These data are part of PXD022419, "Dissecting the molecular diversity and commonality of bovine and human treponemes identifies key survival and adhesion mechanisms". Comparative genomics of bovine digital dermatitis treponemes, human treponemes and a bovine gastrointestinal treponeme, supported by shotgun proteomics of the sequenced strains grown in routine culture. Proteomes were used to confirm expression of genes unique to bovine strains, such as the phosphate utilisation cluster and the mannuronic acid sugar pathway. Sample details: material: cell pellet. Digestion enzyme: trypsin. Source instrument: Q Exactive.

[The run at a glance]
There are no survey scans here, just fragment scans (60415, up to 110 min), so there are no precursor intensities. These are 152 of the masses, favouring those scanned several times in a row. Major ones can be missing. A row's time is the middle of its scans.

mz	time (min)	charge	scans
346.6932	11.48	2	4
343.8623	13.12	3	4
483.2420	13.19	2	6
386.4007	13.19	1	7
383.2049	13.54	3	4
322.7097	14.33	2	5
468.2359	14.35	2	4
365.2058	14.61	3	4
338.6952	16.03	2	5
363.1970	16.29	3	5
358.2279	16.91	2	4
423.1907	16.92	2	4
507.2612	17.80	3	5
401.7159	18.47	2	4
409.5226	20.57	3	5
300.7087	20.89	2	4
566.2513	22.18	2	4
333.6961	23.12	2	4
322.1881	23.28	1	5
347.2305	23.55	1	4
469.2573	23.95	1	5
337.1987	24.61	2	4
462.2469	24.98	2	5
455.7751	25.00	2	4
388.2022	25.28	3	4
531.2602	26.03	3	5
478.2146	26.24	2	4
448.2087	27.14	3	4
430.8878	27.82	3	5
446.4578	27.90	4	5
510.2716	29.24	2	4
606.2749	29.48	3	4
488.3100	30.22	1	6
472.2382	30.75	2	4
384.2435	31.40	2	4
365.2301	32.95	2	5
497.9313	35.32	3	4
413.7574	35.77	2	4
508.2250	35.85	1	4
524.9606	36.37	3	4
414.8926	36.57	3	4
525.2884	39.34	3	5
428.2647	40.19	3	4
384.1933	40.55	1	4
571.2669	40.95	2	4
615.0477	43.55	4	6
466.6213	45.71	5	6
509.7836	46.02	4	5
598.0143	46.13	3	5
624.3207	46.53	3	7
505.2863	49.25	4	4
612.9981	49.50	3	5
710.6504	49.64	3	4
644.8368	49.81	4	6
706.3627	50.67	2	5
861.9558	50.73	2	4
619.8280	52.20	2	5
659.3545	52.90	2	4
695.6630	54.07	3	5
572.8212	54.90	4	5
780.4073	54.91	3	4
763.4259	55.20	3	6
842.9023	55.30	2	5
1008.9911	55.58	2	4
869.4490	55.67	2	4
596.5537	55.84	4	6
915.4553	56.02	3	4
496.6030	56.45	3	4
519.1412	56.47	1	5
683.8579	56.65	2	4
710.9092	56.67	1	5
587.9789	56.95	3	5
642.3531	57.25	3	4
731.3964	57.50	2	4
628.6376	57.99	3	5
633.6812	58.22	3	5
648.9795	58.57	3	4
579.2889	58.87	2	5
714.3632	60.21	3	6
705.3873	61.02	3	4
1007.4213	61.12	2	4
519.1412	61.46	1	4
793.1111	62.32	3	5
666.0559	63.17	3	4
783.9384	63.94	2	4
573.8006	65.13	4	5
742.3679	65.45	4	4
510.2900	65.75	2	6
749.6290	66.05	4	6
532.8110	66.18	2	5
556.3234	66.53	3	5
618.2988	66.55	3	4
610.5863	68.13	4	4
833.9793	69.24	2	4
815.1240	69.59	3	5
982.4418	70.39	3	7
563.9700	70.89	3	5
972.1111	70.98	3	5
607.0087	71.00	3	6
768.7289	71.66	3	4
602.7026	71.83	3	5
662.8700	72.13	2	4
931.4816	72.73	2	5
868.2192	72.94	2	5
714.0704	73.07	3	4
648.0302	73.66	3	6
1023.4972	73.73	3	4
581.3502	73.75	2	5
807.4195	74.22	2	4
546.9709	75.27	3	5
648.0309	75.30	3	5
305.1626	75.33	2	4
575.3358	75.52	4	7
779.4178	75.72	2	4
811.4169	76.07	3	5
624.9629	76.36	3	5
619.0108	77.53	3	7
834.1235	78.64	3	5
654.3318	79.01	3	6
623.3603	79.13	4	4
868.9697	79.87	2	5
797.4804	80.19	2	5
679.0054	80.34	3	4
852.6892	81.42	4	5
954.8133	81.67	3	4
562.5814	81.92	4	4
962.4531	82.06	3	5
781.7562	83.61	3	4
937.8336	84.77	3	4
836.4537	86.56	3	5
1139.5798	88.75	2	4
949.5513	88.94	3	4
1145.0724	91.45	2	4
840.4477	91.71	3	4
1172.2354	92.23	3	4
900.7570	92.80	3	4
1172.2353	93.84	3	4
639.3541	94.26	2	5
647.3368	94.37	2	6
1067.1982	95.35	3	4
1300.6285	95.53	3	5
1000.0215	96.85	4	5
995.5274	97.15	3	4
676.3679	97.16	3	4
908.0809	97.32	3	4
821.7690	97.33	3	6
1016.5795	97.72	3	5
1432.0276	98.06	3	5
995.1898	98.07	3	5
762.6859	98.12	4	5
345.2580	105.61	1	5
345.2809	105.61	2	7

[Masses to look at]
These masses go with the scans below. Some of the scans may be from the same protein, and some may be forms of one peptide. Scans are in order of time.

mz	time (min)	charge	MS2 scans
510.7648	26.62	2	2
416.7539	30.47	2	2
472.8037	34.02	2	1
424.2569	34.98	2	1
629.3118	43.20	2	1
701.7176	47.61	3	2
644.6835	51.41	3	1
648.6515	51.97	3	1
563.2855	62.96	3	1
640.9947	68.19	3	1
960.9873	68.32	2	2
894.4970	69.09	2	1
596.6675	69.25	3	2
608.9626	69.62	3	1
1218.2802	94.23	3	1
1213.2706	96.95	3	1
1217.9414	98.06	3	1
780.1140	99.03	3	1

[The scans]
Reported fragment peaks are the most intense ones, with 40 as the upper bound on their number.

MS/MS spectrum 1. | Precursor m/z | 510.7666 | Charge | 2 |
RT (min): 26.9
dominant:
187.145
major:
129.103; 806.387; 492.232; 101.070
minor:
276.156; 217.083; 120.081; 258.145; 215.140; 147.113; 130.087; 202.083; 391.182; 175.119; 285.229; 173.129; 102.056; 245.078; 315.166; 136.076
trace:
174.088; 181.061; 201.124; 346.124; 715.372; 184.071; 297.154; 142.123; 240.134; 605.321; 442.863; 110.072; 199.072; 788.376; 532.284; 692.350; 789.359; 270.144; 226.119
Identified fragments: 147.113 [y1], 276.156 [y2], 391.182 [y3], 492.232 [y4], 605.321 [y5], 692.350 [y6], 806.387 [y7], 215.140 [b2], 129.103 [y1-H2O], 130.087 [y1-NH3], 258.145 [y2-H2O], 788.376 [y7-H2O], 789.359 [y7-NH3], 187.145 [a2], 173.129 [internal SI-CO], 174.088 [internal NS-CO], 184.071 [internal NS-H2O], 199.072 [internal TD-H2O], 201.124 [internal SI], 202.083 [internal NS], 217.083 [internal TD], 245.078 [internal DE], 297.154 [internal LNS-H2O], 315.166 [internal LNS], 346.124 [internal TDE], 102.056 [Imm-E]
What it could be: {"TLNSITDEK": "high, 99%"}

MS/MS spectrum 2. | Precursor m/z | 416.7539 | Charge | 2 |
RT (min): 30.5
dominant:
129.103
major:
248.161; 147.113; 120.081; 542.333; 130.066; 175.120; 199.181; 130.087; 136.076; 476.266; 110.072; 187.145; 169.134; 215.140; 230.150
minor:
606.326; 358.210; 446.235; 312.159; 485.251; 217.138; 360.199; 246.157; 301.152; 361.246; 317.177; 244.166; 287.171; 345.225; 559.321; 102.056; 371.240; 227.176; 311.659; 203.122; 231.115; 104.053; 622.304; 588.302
Identified fragments: 147.113 [y1], 606.326 [y6], 227.176 [b2], 129.103 [y1-H2O], 130.087 [y1-NH3], 230.150 [y2-CH4SO], 287.171 [y3-CH4SO], 358.210 [y4-CH4SO], 542.333 [y6-CH4SO], 199.181 [a2], 104.053 [Imm-M]
What it could be: {"IIAIAGM[Oxidation]K": "fairly high, 90%"}

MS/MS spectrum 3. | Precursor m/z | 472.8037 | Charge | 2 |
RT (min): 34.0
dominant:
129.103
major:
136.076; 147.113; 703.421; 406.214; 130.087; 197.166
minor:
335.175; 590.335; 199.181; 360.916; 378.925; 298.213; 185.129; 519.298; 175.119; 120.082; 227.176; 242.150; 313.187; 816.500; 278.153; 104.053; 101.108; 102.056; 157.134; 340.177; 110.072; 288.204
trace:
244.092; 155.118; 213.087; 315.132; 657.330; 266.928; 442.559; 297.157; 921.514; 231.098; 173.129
Identified fragments: 147.113 [y1], 278.153 [y2], 335.175 [y3], 406.214 [y4], 519.298 [y5], 590.335 [y6], 703.421 [y7], 816.500 [y8], 129.103 [y1-H2O], 130.087 [y1-NH3], 101.108 [a1], 242.150 [internal IAG], 298.213 [internal IIA], 313.187 [internal AIAG], 104.053 [Imm-M]
What it could be: {"KIIAIAGMK": "high, 99%"}

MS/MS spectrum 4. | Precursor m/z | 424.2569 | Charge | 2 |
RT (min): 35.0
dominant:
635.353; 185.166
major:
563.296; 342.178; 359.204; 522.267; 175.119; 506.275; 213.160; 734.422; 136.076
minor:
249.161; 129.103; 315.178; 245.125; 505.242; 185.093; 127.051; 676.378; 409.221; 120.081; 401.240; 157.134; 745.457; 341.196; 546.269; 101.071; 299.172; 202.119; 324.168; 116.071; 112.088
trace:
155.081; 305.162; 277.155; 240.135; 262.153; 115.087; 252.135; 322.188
Identified fragments: 175.119 [y1], 262.153 [y2], 359.204 [y3], 522.267 [y4], 635.353 [y5], 734.422 [y6], 213.160 [b2], 245.125 [y2-NH3], 341.196 [y3-H2O], 342.178 [y3-NH3], 505.242 [y4-NH3], 185.166 [a2], 185.093 [internal PS], 249.161 [internal IY-CO], 277.155 [internal IY], 112.088 [Imm-R-NH3], 136.076 [Imm-Y]
What it could be: {"IVIYPSR": "high, 99%"}
Apparently also in the isolation window: GDLGPSFR [z=2] - 322.188 [y2], 409.221 [y3], 506.275 [y4], 563.296 [y5], 676.378 [y6]

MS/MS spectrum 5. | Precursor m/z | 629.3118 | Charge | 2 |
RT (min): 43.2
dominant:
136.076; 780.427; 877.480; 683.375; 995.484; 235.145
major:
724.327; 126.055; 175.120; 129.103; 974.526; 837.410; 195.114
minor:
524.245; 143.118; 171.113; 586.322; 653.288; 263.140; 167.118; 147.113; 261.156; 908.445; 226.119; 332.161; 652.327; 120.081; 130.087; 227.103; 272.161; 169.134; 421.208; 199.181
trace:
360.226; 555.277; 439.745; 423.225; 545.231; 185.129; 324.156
Identified fragments: 175.120 [y1], 524.245 [y4], 653.288 [y5], 724.327 [y6], 837.410 [y7], 908.445 [y8], 995.484 [y9], 263.140 [b2], 421.208 [b4], 332.161 [b3-H2O], 235.145 [a2], 185.129 [internal AL], 272.161 [internal SAL], 136.076 [Imm-Y]
What it could be: {"YVSALAEAYDR": "high, 99%"}

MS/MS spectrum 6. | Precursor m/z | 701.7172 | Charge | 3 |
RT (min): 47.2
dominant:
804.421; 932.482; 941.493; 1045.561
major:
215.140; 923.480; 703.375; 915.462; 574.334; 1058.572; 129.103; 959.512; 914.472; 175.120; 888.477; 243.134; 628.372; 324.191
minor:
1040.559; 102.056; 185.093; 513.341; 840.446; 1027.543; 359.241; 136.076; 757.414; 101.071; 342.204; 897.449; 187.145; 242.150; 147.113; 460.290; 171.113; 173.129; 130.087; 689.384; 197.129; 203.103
Identified fragments: 175.120 [y1], 359.241 [y3], 460.290 [y4], 574.334 [y5], 703.375 [y6], 804.421 [y7], 932.482 [y8], 1045.561 [y9], 513.341 [b5], 628.372 [b6], 757.414 [b7], 959.512 [b9], 1058.572 [b10], 914.472 [y8-H2O], 915.462 [y8-NH3], 1027.543 [y9-H2O], 840.446 [b8-H2O], 941.493 [b9-H2O], 1040.559 [b10-H2O], 185.093 [internal TT-H2O], 187.145 [internal TI-CO], 197.129 [internal TI-H2O], 203.103 [internal TT], 215.140 [internal TI], 242.150 [internal LQ], 101.071 [Imm-Q], 102.056 [Imm-E]
What it could be: {"KATIVDETTVLQTENTAIR": "high, 99%"}

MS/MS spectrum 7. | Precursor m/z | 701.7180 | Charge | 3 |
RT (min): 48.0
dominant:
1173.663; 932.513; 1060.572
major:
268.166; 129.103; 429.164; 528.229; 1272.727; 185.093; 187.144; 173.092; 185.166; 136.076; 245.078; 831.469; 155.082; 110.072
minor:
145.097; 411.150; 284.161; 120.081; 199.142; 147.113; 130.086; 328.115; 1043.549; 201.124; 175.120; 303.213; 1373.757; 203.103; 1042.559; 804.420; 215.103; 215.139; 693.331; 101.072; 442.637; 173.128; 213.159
Identified fragments: 147.113 [y1], 303.213 [y2], 831.469 [y7], 932.513 [y8], 1060.572 [y9], 1173.663 [y10], 1272.727 [y11], 1373.757 [y12], 173.092 [b2], 1043.549 [b10], 129.103 [y1-H2O], 130.086 [y1-NH3], 1042.559 [y9-H2O], 155.082 [b2-H2O], 268.166 [b3-H2O], 145.097 [a2], 173.128 [internal TV-CO], 185.093 [internal TT-H2O], 185.166 [internal IV-CO], 187.144 [internal TI-CO], 201.124 [internal TV], 203.103 [internal TT], 213.159 [internal IV], 215.103 [internal VD], 215.139 [internal TI], 245.078 [internal DE], 101.072 [Imm-Q]
What it could be: {"ATIVDETTVLQTENTAIRK": "high, 99%"}

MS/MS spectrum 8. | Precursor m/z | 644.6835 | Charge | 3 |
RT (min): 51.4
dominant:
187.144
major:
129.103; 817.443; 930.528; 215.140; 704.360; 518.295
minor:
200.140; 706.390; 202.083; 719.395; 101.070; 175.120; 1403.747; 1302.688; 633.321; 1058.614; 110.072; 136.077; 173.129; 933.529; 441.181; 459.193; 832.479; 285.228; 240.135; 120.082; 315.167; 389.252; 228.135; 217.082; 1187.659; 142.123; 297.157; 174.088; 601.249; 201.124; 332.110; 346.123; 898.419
Relative to scan 1, this peptide measures about 911.51 Da heavier. Shared peaks include that scan's b2. Shifted by that mass: scan 1's y1 to 1058.614 (y9 here), y2 to 1187.659 (y10 here), y3 to 1302.688 (y11 here), y4 to 1403.747 (y12 here).
Identified fragments: 175.120 [y1], 389.252 [y3], 518.295 [y4], 633.321 [y5], 704.360 [y6], 817.443 [y7], 930.528 [y8], 1058.614 [y9], 1187.659 [y10], 1302.688 [y11], 1403.747 [y12], 215.140 [b2], 187.144 [a2], 173.129 [internal SI-CO], 174.088 [internal NS-CO], 200.140 [internal LN-CO], 201.124 [internal SI], 202.083 [internal NS], 217.082 [internal TD], 228.135 [internal LN], 297.157 [internal LNS-H2O], 315.167 [internal LNS], 346.123 [internal TDE]
What it could be: {"TLNSITDEKILADETLR": "high, 99%"}

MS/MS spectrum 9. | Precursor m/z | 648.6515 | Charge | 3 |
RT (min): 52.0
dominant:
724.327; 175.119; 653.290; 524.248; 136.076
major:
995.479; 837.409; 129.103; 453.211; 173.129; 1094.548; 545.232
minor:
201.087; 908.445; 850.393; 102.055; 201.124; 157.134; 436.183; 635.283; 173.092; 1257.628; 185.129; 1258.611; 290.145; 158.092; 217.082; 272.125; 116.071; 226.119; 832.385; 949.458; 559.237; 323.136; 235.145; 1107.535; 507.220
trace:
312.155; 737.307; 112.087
Relative to scan 5, this peptide measures about 686.32 Da heavier. The peaks in common include that scan's y1, y4, y5, y6, y7, y8 and y9. Moved by the same mass: that scan's b2 to 949.458 (b8 here), b4 to 1107.535 (b10 here).
Identified fragments: 175.119 [y1], 290.145 [y2], 453.211 [y3], 524.248 [y4], 653.290 [y5], 724.327 [y6], 837.409 [y7], 908.445 [y8], 995.479 [y9], 1094.548 [y10], 1257.628 [y11], 201.124 [b2], 559.237 [b5], 850.393 [b7], 949.458 [b8], 1107.535 [b10], 158.092 [y1-NH3], 436.183 [y3-NH3], 507.220 [y4-NH3], 635.283 [y5-H2O], 312.155 [b3-H2O], 832.385 [b7-H2O], 173.129 [a2], 157.134 [internal AL-CO], 173.092 [internal AE-CO], 185.129 [internal AL], 201.087 [internal AE], 217.082 [internal SE], 272.125 [internal AEA], 102.055 [Imm-E], 112.087 [Imm-R-NH3], 136.076 [Imm-Y]
What it could be: {"LSEDNKYVSALAEAYDR": "high, 99%"}

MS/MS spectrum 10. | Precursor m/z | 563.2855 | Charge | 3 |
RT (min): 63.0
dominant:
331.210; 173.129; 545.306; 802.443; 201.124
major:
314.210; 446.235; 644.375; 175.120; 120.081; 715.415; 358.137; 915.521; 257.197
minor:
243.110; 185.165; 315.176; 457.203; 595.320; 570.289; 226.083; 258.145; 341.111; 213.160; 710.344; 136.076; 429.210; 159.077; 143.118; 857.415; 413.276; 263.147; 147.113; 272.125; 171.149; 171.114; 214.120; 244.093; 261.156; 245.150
Identified fragments: 175.120 [y1], 595.320 [y5], 710.344 [y6], 857.415 [y7], 429.210 [y7++], 213.160 [b2], 185.165 [a2], 120.081 [Imm-F]
What it could be: {"IVMEASTVFDTATFR": "fairly high, 90%"}
Apparently also in the isolation window: SILVNQDISAVVDGVR [z=3] - 201.124 [b2], 314.210 [b3], 331.210 [y3], 413.276 [b4], 446.235 [y4], 545.306 [y5], 644.375 [y6], 802.443 [y8], 915.521 [y9]

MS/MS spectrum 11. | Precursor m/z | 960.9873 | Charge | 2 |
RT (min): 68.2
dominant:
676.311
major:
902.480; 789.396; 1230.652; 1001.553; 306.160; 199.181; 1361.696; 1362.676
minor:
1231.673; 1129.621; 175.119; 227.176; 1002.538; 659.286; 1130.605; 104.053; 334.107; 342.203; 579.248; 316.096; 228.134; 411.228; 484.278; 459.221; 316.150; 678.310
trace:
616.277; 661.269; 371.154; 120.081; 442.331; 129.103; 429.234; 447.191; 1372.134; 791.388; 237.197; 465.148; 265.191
Identified fragments: 175.119 [y1], 306.160 [y2], 676.311 [y6], 789.396 [y7], 902.480 [y8], 1001.553 [y9], 1230.652 [y11], 1361.696 [y12], 227.176 [b2], 342.203 [b3], 429.234 [b4], 659.286 [y6-NH3], 411.228 [b4-H2O], 199.181 [a2], 228.134 [internal QV], 316.096 [internal DSM-H2O], 316.150 [internal IDS], 334.107 [internal DSM], 447.191 [internal IDSM], 465.148 [internal DSMM], 104.053 [Imm-M]
What it could be: {"IIDSMMTQVLLPGSEMR": "high, 99%"}

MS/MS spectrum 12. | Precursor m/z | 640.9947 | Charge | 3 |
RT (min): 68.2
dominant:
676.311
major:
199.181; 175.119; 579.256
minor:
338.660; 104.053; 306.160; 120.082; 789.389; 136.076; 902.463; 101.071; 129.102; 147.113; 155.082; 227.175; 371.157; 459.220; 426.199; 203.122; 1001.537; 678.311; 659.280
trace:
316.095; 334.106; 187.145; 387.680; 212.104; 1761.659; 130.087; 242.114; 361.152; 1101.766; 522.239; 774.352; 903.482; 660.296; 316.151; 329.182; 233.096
The same neutral mass as scan 11, at another charge and at about the same time. Shared peaks include that scan's b2, y1, y2, y6, y7, y8 and y9.
Identified fragments: 175.119 [y1], 306.160 [y2], 522.239 [y4], 579.256 [y5], 676.311 [y6], 338.660 [y6++], 789.389 [y7], 902.463 [y8], 1001.537 [y9], 227.175 [b2], 659.280 [y6-NH3], 774.352 [b7-H2O], 199.181 [a2], 155.082 [internal PG], 233.096 [internal MT], 242.114 [internal PGS], 316.095 [internal DSM-H2O], 316.151 [internal IDS], 329.182 [internal TQV], 334.106 [internal DSM], 361.152 [internal MTQ], 371.157 [internal PGSE], 101.071 [Imm-Q], 104.053 [Imm-M]
What it could be: {"IIDSMMTQVLLPGSEMR": "high, 99%"}

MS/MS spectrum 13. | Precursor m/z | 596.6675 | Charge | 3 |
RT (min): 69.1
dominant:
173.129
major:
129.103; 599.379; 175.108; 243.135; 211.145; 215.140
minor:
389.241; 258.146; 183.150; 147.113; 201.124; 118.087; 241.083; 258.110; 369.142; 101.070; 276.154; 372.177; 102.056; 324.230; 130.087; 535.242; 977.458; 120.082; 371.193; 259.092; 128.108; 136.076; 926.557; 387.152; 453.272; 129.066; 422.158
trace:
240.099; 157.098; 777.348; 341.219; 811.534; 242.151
Identified fragments: 147.113 [y1], 276.154 [y2], 389.241 [y3], 599.379 [y5], 811.534 [y7], 926.557 [y8], 201.124 [b2], 977.458 [b8], 129.103 [y1-H2O], 130.087 [y1-NH3], 258.146 [y2-H2O], 173.129 [a2], 183.150 [internal LP-CO], 211.145 [internal LP], 215.140 [internal LE-CO], 240.099 [internal EQ-H2O], 241.083 [internal EE-H2O], 243.135 [internal LE], 258.110 [internal EQ], 259.092 [internal EE], 324.230 [internal LPL], 369.142 [internal EEQ-H2O], 372.177 [internal LEE], 387.152 [internal EEQ], 453.272 [internal PLLE], 101.070 [Imm-Q], 102.056 [Imm-E], 120.082 [Imm-F]
What it could be: {"SLEEQFKDVLPLLEK": "high, 99%"}

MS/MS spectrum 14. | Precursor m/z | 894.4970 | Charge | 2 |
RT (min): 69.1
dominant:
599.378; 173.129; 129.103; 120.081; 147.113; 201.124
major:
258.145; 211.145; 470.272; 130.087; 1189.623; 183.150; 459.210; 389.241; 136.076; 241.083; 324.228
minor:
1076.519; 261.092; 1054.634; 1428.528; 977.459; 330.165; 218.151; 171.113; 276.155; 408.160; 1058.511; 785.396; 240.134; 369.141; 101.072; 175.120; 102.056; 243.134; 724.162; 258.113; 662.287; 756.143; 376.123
Same neutral mass as scan 13, in a different charge state and at about the same time. Recurring here: that scan's b2, b8, y1, y2, y3 and y5.
Identified fragments: 147.113 [y1], 276.155 [y2], 389.241 [y3], 599.378 [y5], 201.124 [b2], 330.165 [b3], 459.210 [b4], 977.459 [b8], 1076.519 [b9], 1189.623 [b10], 129.103 [y1-H2O], 130.087 [y1-NH3], 258.145 [y2-H2O], 1058.511 [b9-H2O], 173.129 [a2], 183.150 [internal LP-CO], 211.145 [internal LP], 243.134 [internal LE], 324.228 [internal LPL], 101.072 [Imm-Q], 102.056 [Imm-E], 120.081 [Imm-F]
What it could be: {"SLEEQFKDVLPLLEK": "high, 99%"}

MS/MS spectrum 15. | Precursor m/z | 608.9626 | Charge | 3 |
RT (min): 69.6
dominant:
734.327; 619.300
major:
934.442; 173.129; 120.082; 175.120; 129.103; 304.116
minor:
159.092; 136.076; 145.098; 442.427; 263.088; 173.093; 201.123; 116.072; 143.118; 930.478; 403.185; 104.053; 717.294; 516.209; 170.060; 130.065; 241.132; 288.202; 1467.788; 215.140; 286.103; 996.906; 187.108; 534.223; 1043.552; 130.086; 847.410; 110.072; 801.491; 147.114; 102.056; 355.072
Identified fragments: 175.120 [y1], 288.202 [y2], 619.300 [y5], 734.327 [y6], 847.410 [y7], 934.442 [y8], 304.116 [b3], 403.185 [b4], 534.223 [b5], 717.294 [y6-NH3], 286.103 [b3-H2O], 516.209 [b5-H2O], 173.129 [internal IS-CO], 201.123 [internal IS], 263.088 [internal MM], 104.053 [Imm-M]
What it could be: {"TSDVMMLISIN[Deamidated]GNC[Carbamidomethyl]LR": "high, 99%"}

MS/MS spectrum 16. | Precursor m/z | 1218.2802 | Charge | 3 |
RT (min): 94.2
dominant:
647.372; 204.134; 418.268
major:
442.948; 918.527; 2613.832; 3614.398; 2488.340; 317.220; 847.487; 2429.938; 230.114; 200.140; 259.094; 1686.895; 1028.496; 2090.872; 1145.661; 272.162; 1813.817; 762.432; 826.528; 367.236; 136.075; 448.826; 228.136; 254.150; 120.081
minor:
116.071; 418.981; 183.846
Identified fragments: 204.134 [y2], 317.220 [y3], 418.268 [y4], 647.372 [y6], 847.487 [y8], 918.527 [y9], 1145.661 [y11], 228.136 [b2], 1028.496 [b10], 200.140 [a2], 230.114 [internal TQ], 254.150 [internal IAS-H2O], 259.094 [internal EE], 272.162 [internal IAS]
What it could be: {"NLNGSIETQAASVAQSSSSVEEM[Oxidation]VANIASITQTLGK at M+1": "fairly high, 90%"}

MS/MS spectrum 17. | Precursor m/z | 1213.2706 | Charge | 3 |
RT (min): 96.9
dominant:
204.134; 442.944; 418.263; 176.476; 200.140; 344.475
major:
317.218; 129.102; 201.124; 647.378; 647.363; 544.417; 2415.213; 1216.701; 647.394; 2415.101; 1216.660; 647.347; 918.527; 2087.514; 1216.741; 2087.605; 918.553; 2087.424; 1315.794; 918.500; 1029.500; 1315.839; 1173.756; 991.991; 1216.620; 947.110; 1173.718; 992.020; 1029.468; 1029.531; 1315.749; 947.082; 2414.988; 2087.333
Identified fragments: 204.134 [y2], 317.218 [y3], 418.263 [y4], 647.378 [y6], 918.527 [y9], 1216.701 [y12], 1315.749 [y13], 1029.500 [b10], 129.102 [y1-H2O], 201.124 [y4-NH3++], 1216.620 [y24-H2O++], 200.140 [a2]
What it could be: {"NLN[Deamidated]GSIETQAASVAQSSSSVEEMVANIASITQTLGK at M+1": "low, 50%", "N[Deamidated]LNGSIETQAASVAQSSSSVEEMVANIASITQTLGK at M+1": "very low, 5%", "something else": "low, 45%"}

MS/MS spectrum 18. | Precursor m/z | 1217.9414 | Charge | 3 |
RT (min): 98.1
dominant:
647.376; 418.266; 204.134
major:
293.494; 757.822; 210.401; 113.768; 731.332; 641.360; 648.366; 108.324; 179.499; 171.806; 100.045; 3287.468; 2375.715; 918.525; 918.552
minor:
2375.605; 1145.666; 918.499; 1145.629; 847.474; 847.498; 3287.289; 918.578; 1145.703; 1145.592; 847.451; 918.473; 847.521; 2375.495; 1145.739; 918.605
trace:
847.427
Identified fragments: 204.134 [y2], 418.266 [y4], 647.376 [y6], 847.498 [y8], 918.525 [y9], 1145.666 [y11]
What it could be: {"NLNGSIETQAASVAQSSSSVEEM[Oxidation]VANIASITQTLGK": "low, 60%", "something else": "low, 40%"}

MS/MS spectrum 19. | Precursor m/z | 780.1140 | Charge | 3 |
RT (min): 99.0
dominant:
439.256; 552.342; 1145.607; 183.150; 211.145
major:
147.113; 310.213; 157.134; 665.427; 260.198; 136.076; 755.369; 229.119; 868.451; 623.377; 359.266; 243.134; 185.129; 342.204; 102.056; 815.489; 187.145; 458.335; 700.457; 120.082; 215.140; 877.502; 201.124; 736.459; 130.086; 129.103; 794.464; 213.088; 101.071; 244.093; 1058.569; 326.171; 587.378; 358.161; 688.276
Identified fragments: none made
What it could be: no reliable match
Several fragments fit a peptide of similar m/z: IAPIVEILETLSDQDLEVVLK [z=3] - 147.113 [y1], 185.129 [b2], 260.198 [y2], 359.266 [y3], 458.335 [y4], 587.378 [y5], 623.377 [b6], 700.457 [y6], 736.459 [b7], 815.489 [y7], 1058.569 [y9], 1145.607 [y10]

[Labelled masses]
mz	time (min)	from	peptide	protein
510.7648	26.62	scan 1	TLNSITDEK	1-acyl-sn-glycerol-3-phosphate acyltransferase (A0A0B7GYV1)
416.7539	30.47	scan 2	IIAIAGM[Oxidation]K	1-acyl-sn-glycerol-3-phosphate acyltransferase (A0A0B7GYV1)
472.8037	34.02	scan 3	KIIAIAGMK	1-acyl-sn-glycerol-3-phosphate acyltransferase (A0A0B7GYV1)
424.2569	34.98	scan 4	IVIYPSR	1-acyl-sn-glycerol-3-phosphate acyltransferase (A0A0B7GYV1)
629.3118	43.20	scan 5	YVSALAEAYDR	1-acyl-sn-glycerol-3-phosphate acyltransferase (A0A0B7GYV1)
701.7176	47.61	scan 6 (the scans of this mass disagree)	KATIVDETTVLQTENTAIR	1-acyl-sn-glycerol-3-phosphate acyltransferase (A0A0B7GYV1)
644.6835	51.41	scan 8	TLNSITDEKILADETLR	1-acyl-sn-glycerol-3-phosphate acyltransferase (A0A0B7GYV1)
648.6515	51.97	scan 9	LSEDNKYVSALAEAYDR	1-acyl-sn-glycerol-3-phosphate acyltransferase (A0A0B7GYV1)
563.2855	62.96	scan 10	IVMEASTVFDTATFR	1-acyl-sn-glycerol-3-phosphate acyltransferase (A0A0B7GYV1)
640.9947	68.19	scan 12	IIDSMMTQVLLPGSEMR	1-acyl-sn-glycerol-3-phosphate acyltransferase (A0A0B7GYV1)
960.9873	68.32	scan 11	IIDSMMTQVLLPGSEMR	1-acyl-sn-glycerol-3-phosphate acyltransferase (A0A0B7GYV1)
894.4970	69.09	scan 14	SLEEQFKDVLPLLEK	1-acyl-sn-glycerol-3-phosphate acyltransferase (A0A0B7GYV1)
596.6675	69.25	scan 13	SLEEQFKDVLPLLEK	1-acyl-sn-glycerol-3-phosphate acyltransferase (A0A0B7GYV1)
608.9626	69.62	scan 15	TSDVMMLISIN[Deamidated]GNC[Carbamidomethyl]LR	1-acyl-sn-glycerol-3-phosphate acyltransferase (A0A0B7GYV1)
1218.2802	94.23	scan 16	NLNGSIETQAASVAQSSSSVEEM[Oxidation]VANIASITQTLGK at M+1	Methyl-accepting chemotaxis protein (S5ZMQ5)
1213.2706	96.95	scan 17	NLN[Deamidated]GSIETQAASVAQSSSSVEEMVANIASITQTLGK at M+1 (only a guess)	Methyl-accepting chemotaxis protein (S5ZMQ5), if the peptide is right
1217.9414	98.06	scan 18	NLNGSIETQAASVAQSSSSVEEM[Oxidation]VANIASITQTLGK (uncertain)	Methyl-accepting chemotaxis protein (S5ZMQ5), if the peptide is right
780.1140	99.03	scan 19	unknown	-

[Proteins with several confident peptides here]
- Scans 1, 2, 3, 4, 5, 6, 7, 8, 9, 10, 11, 12, 13, 14 and 15: 13 peptides of 1-acyl-sn-glycerol-3-phosphate acyltransferase (FUT82_00990, A0A0B7GYV1, Treponema phagedenis). These scans cover residues 5-19, 23-59, 109-158, 209-224 and 242-256 of its 294 residues.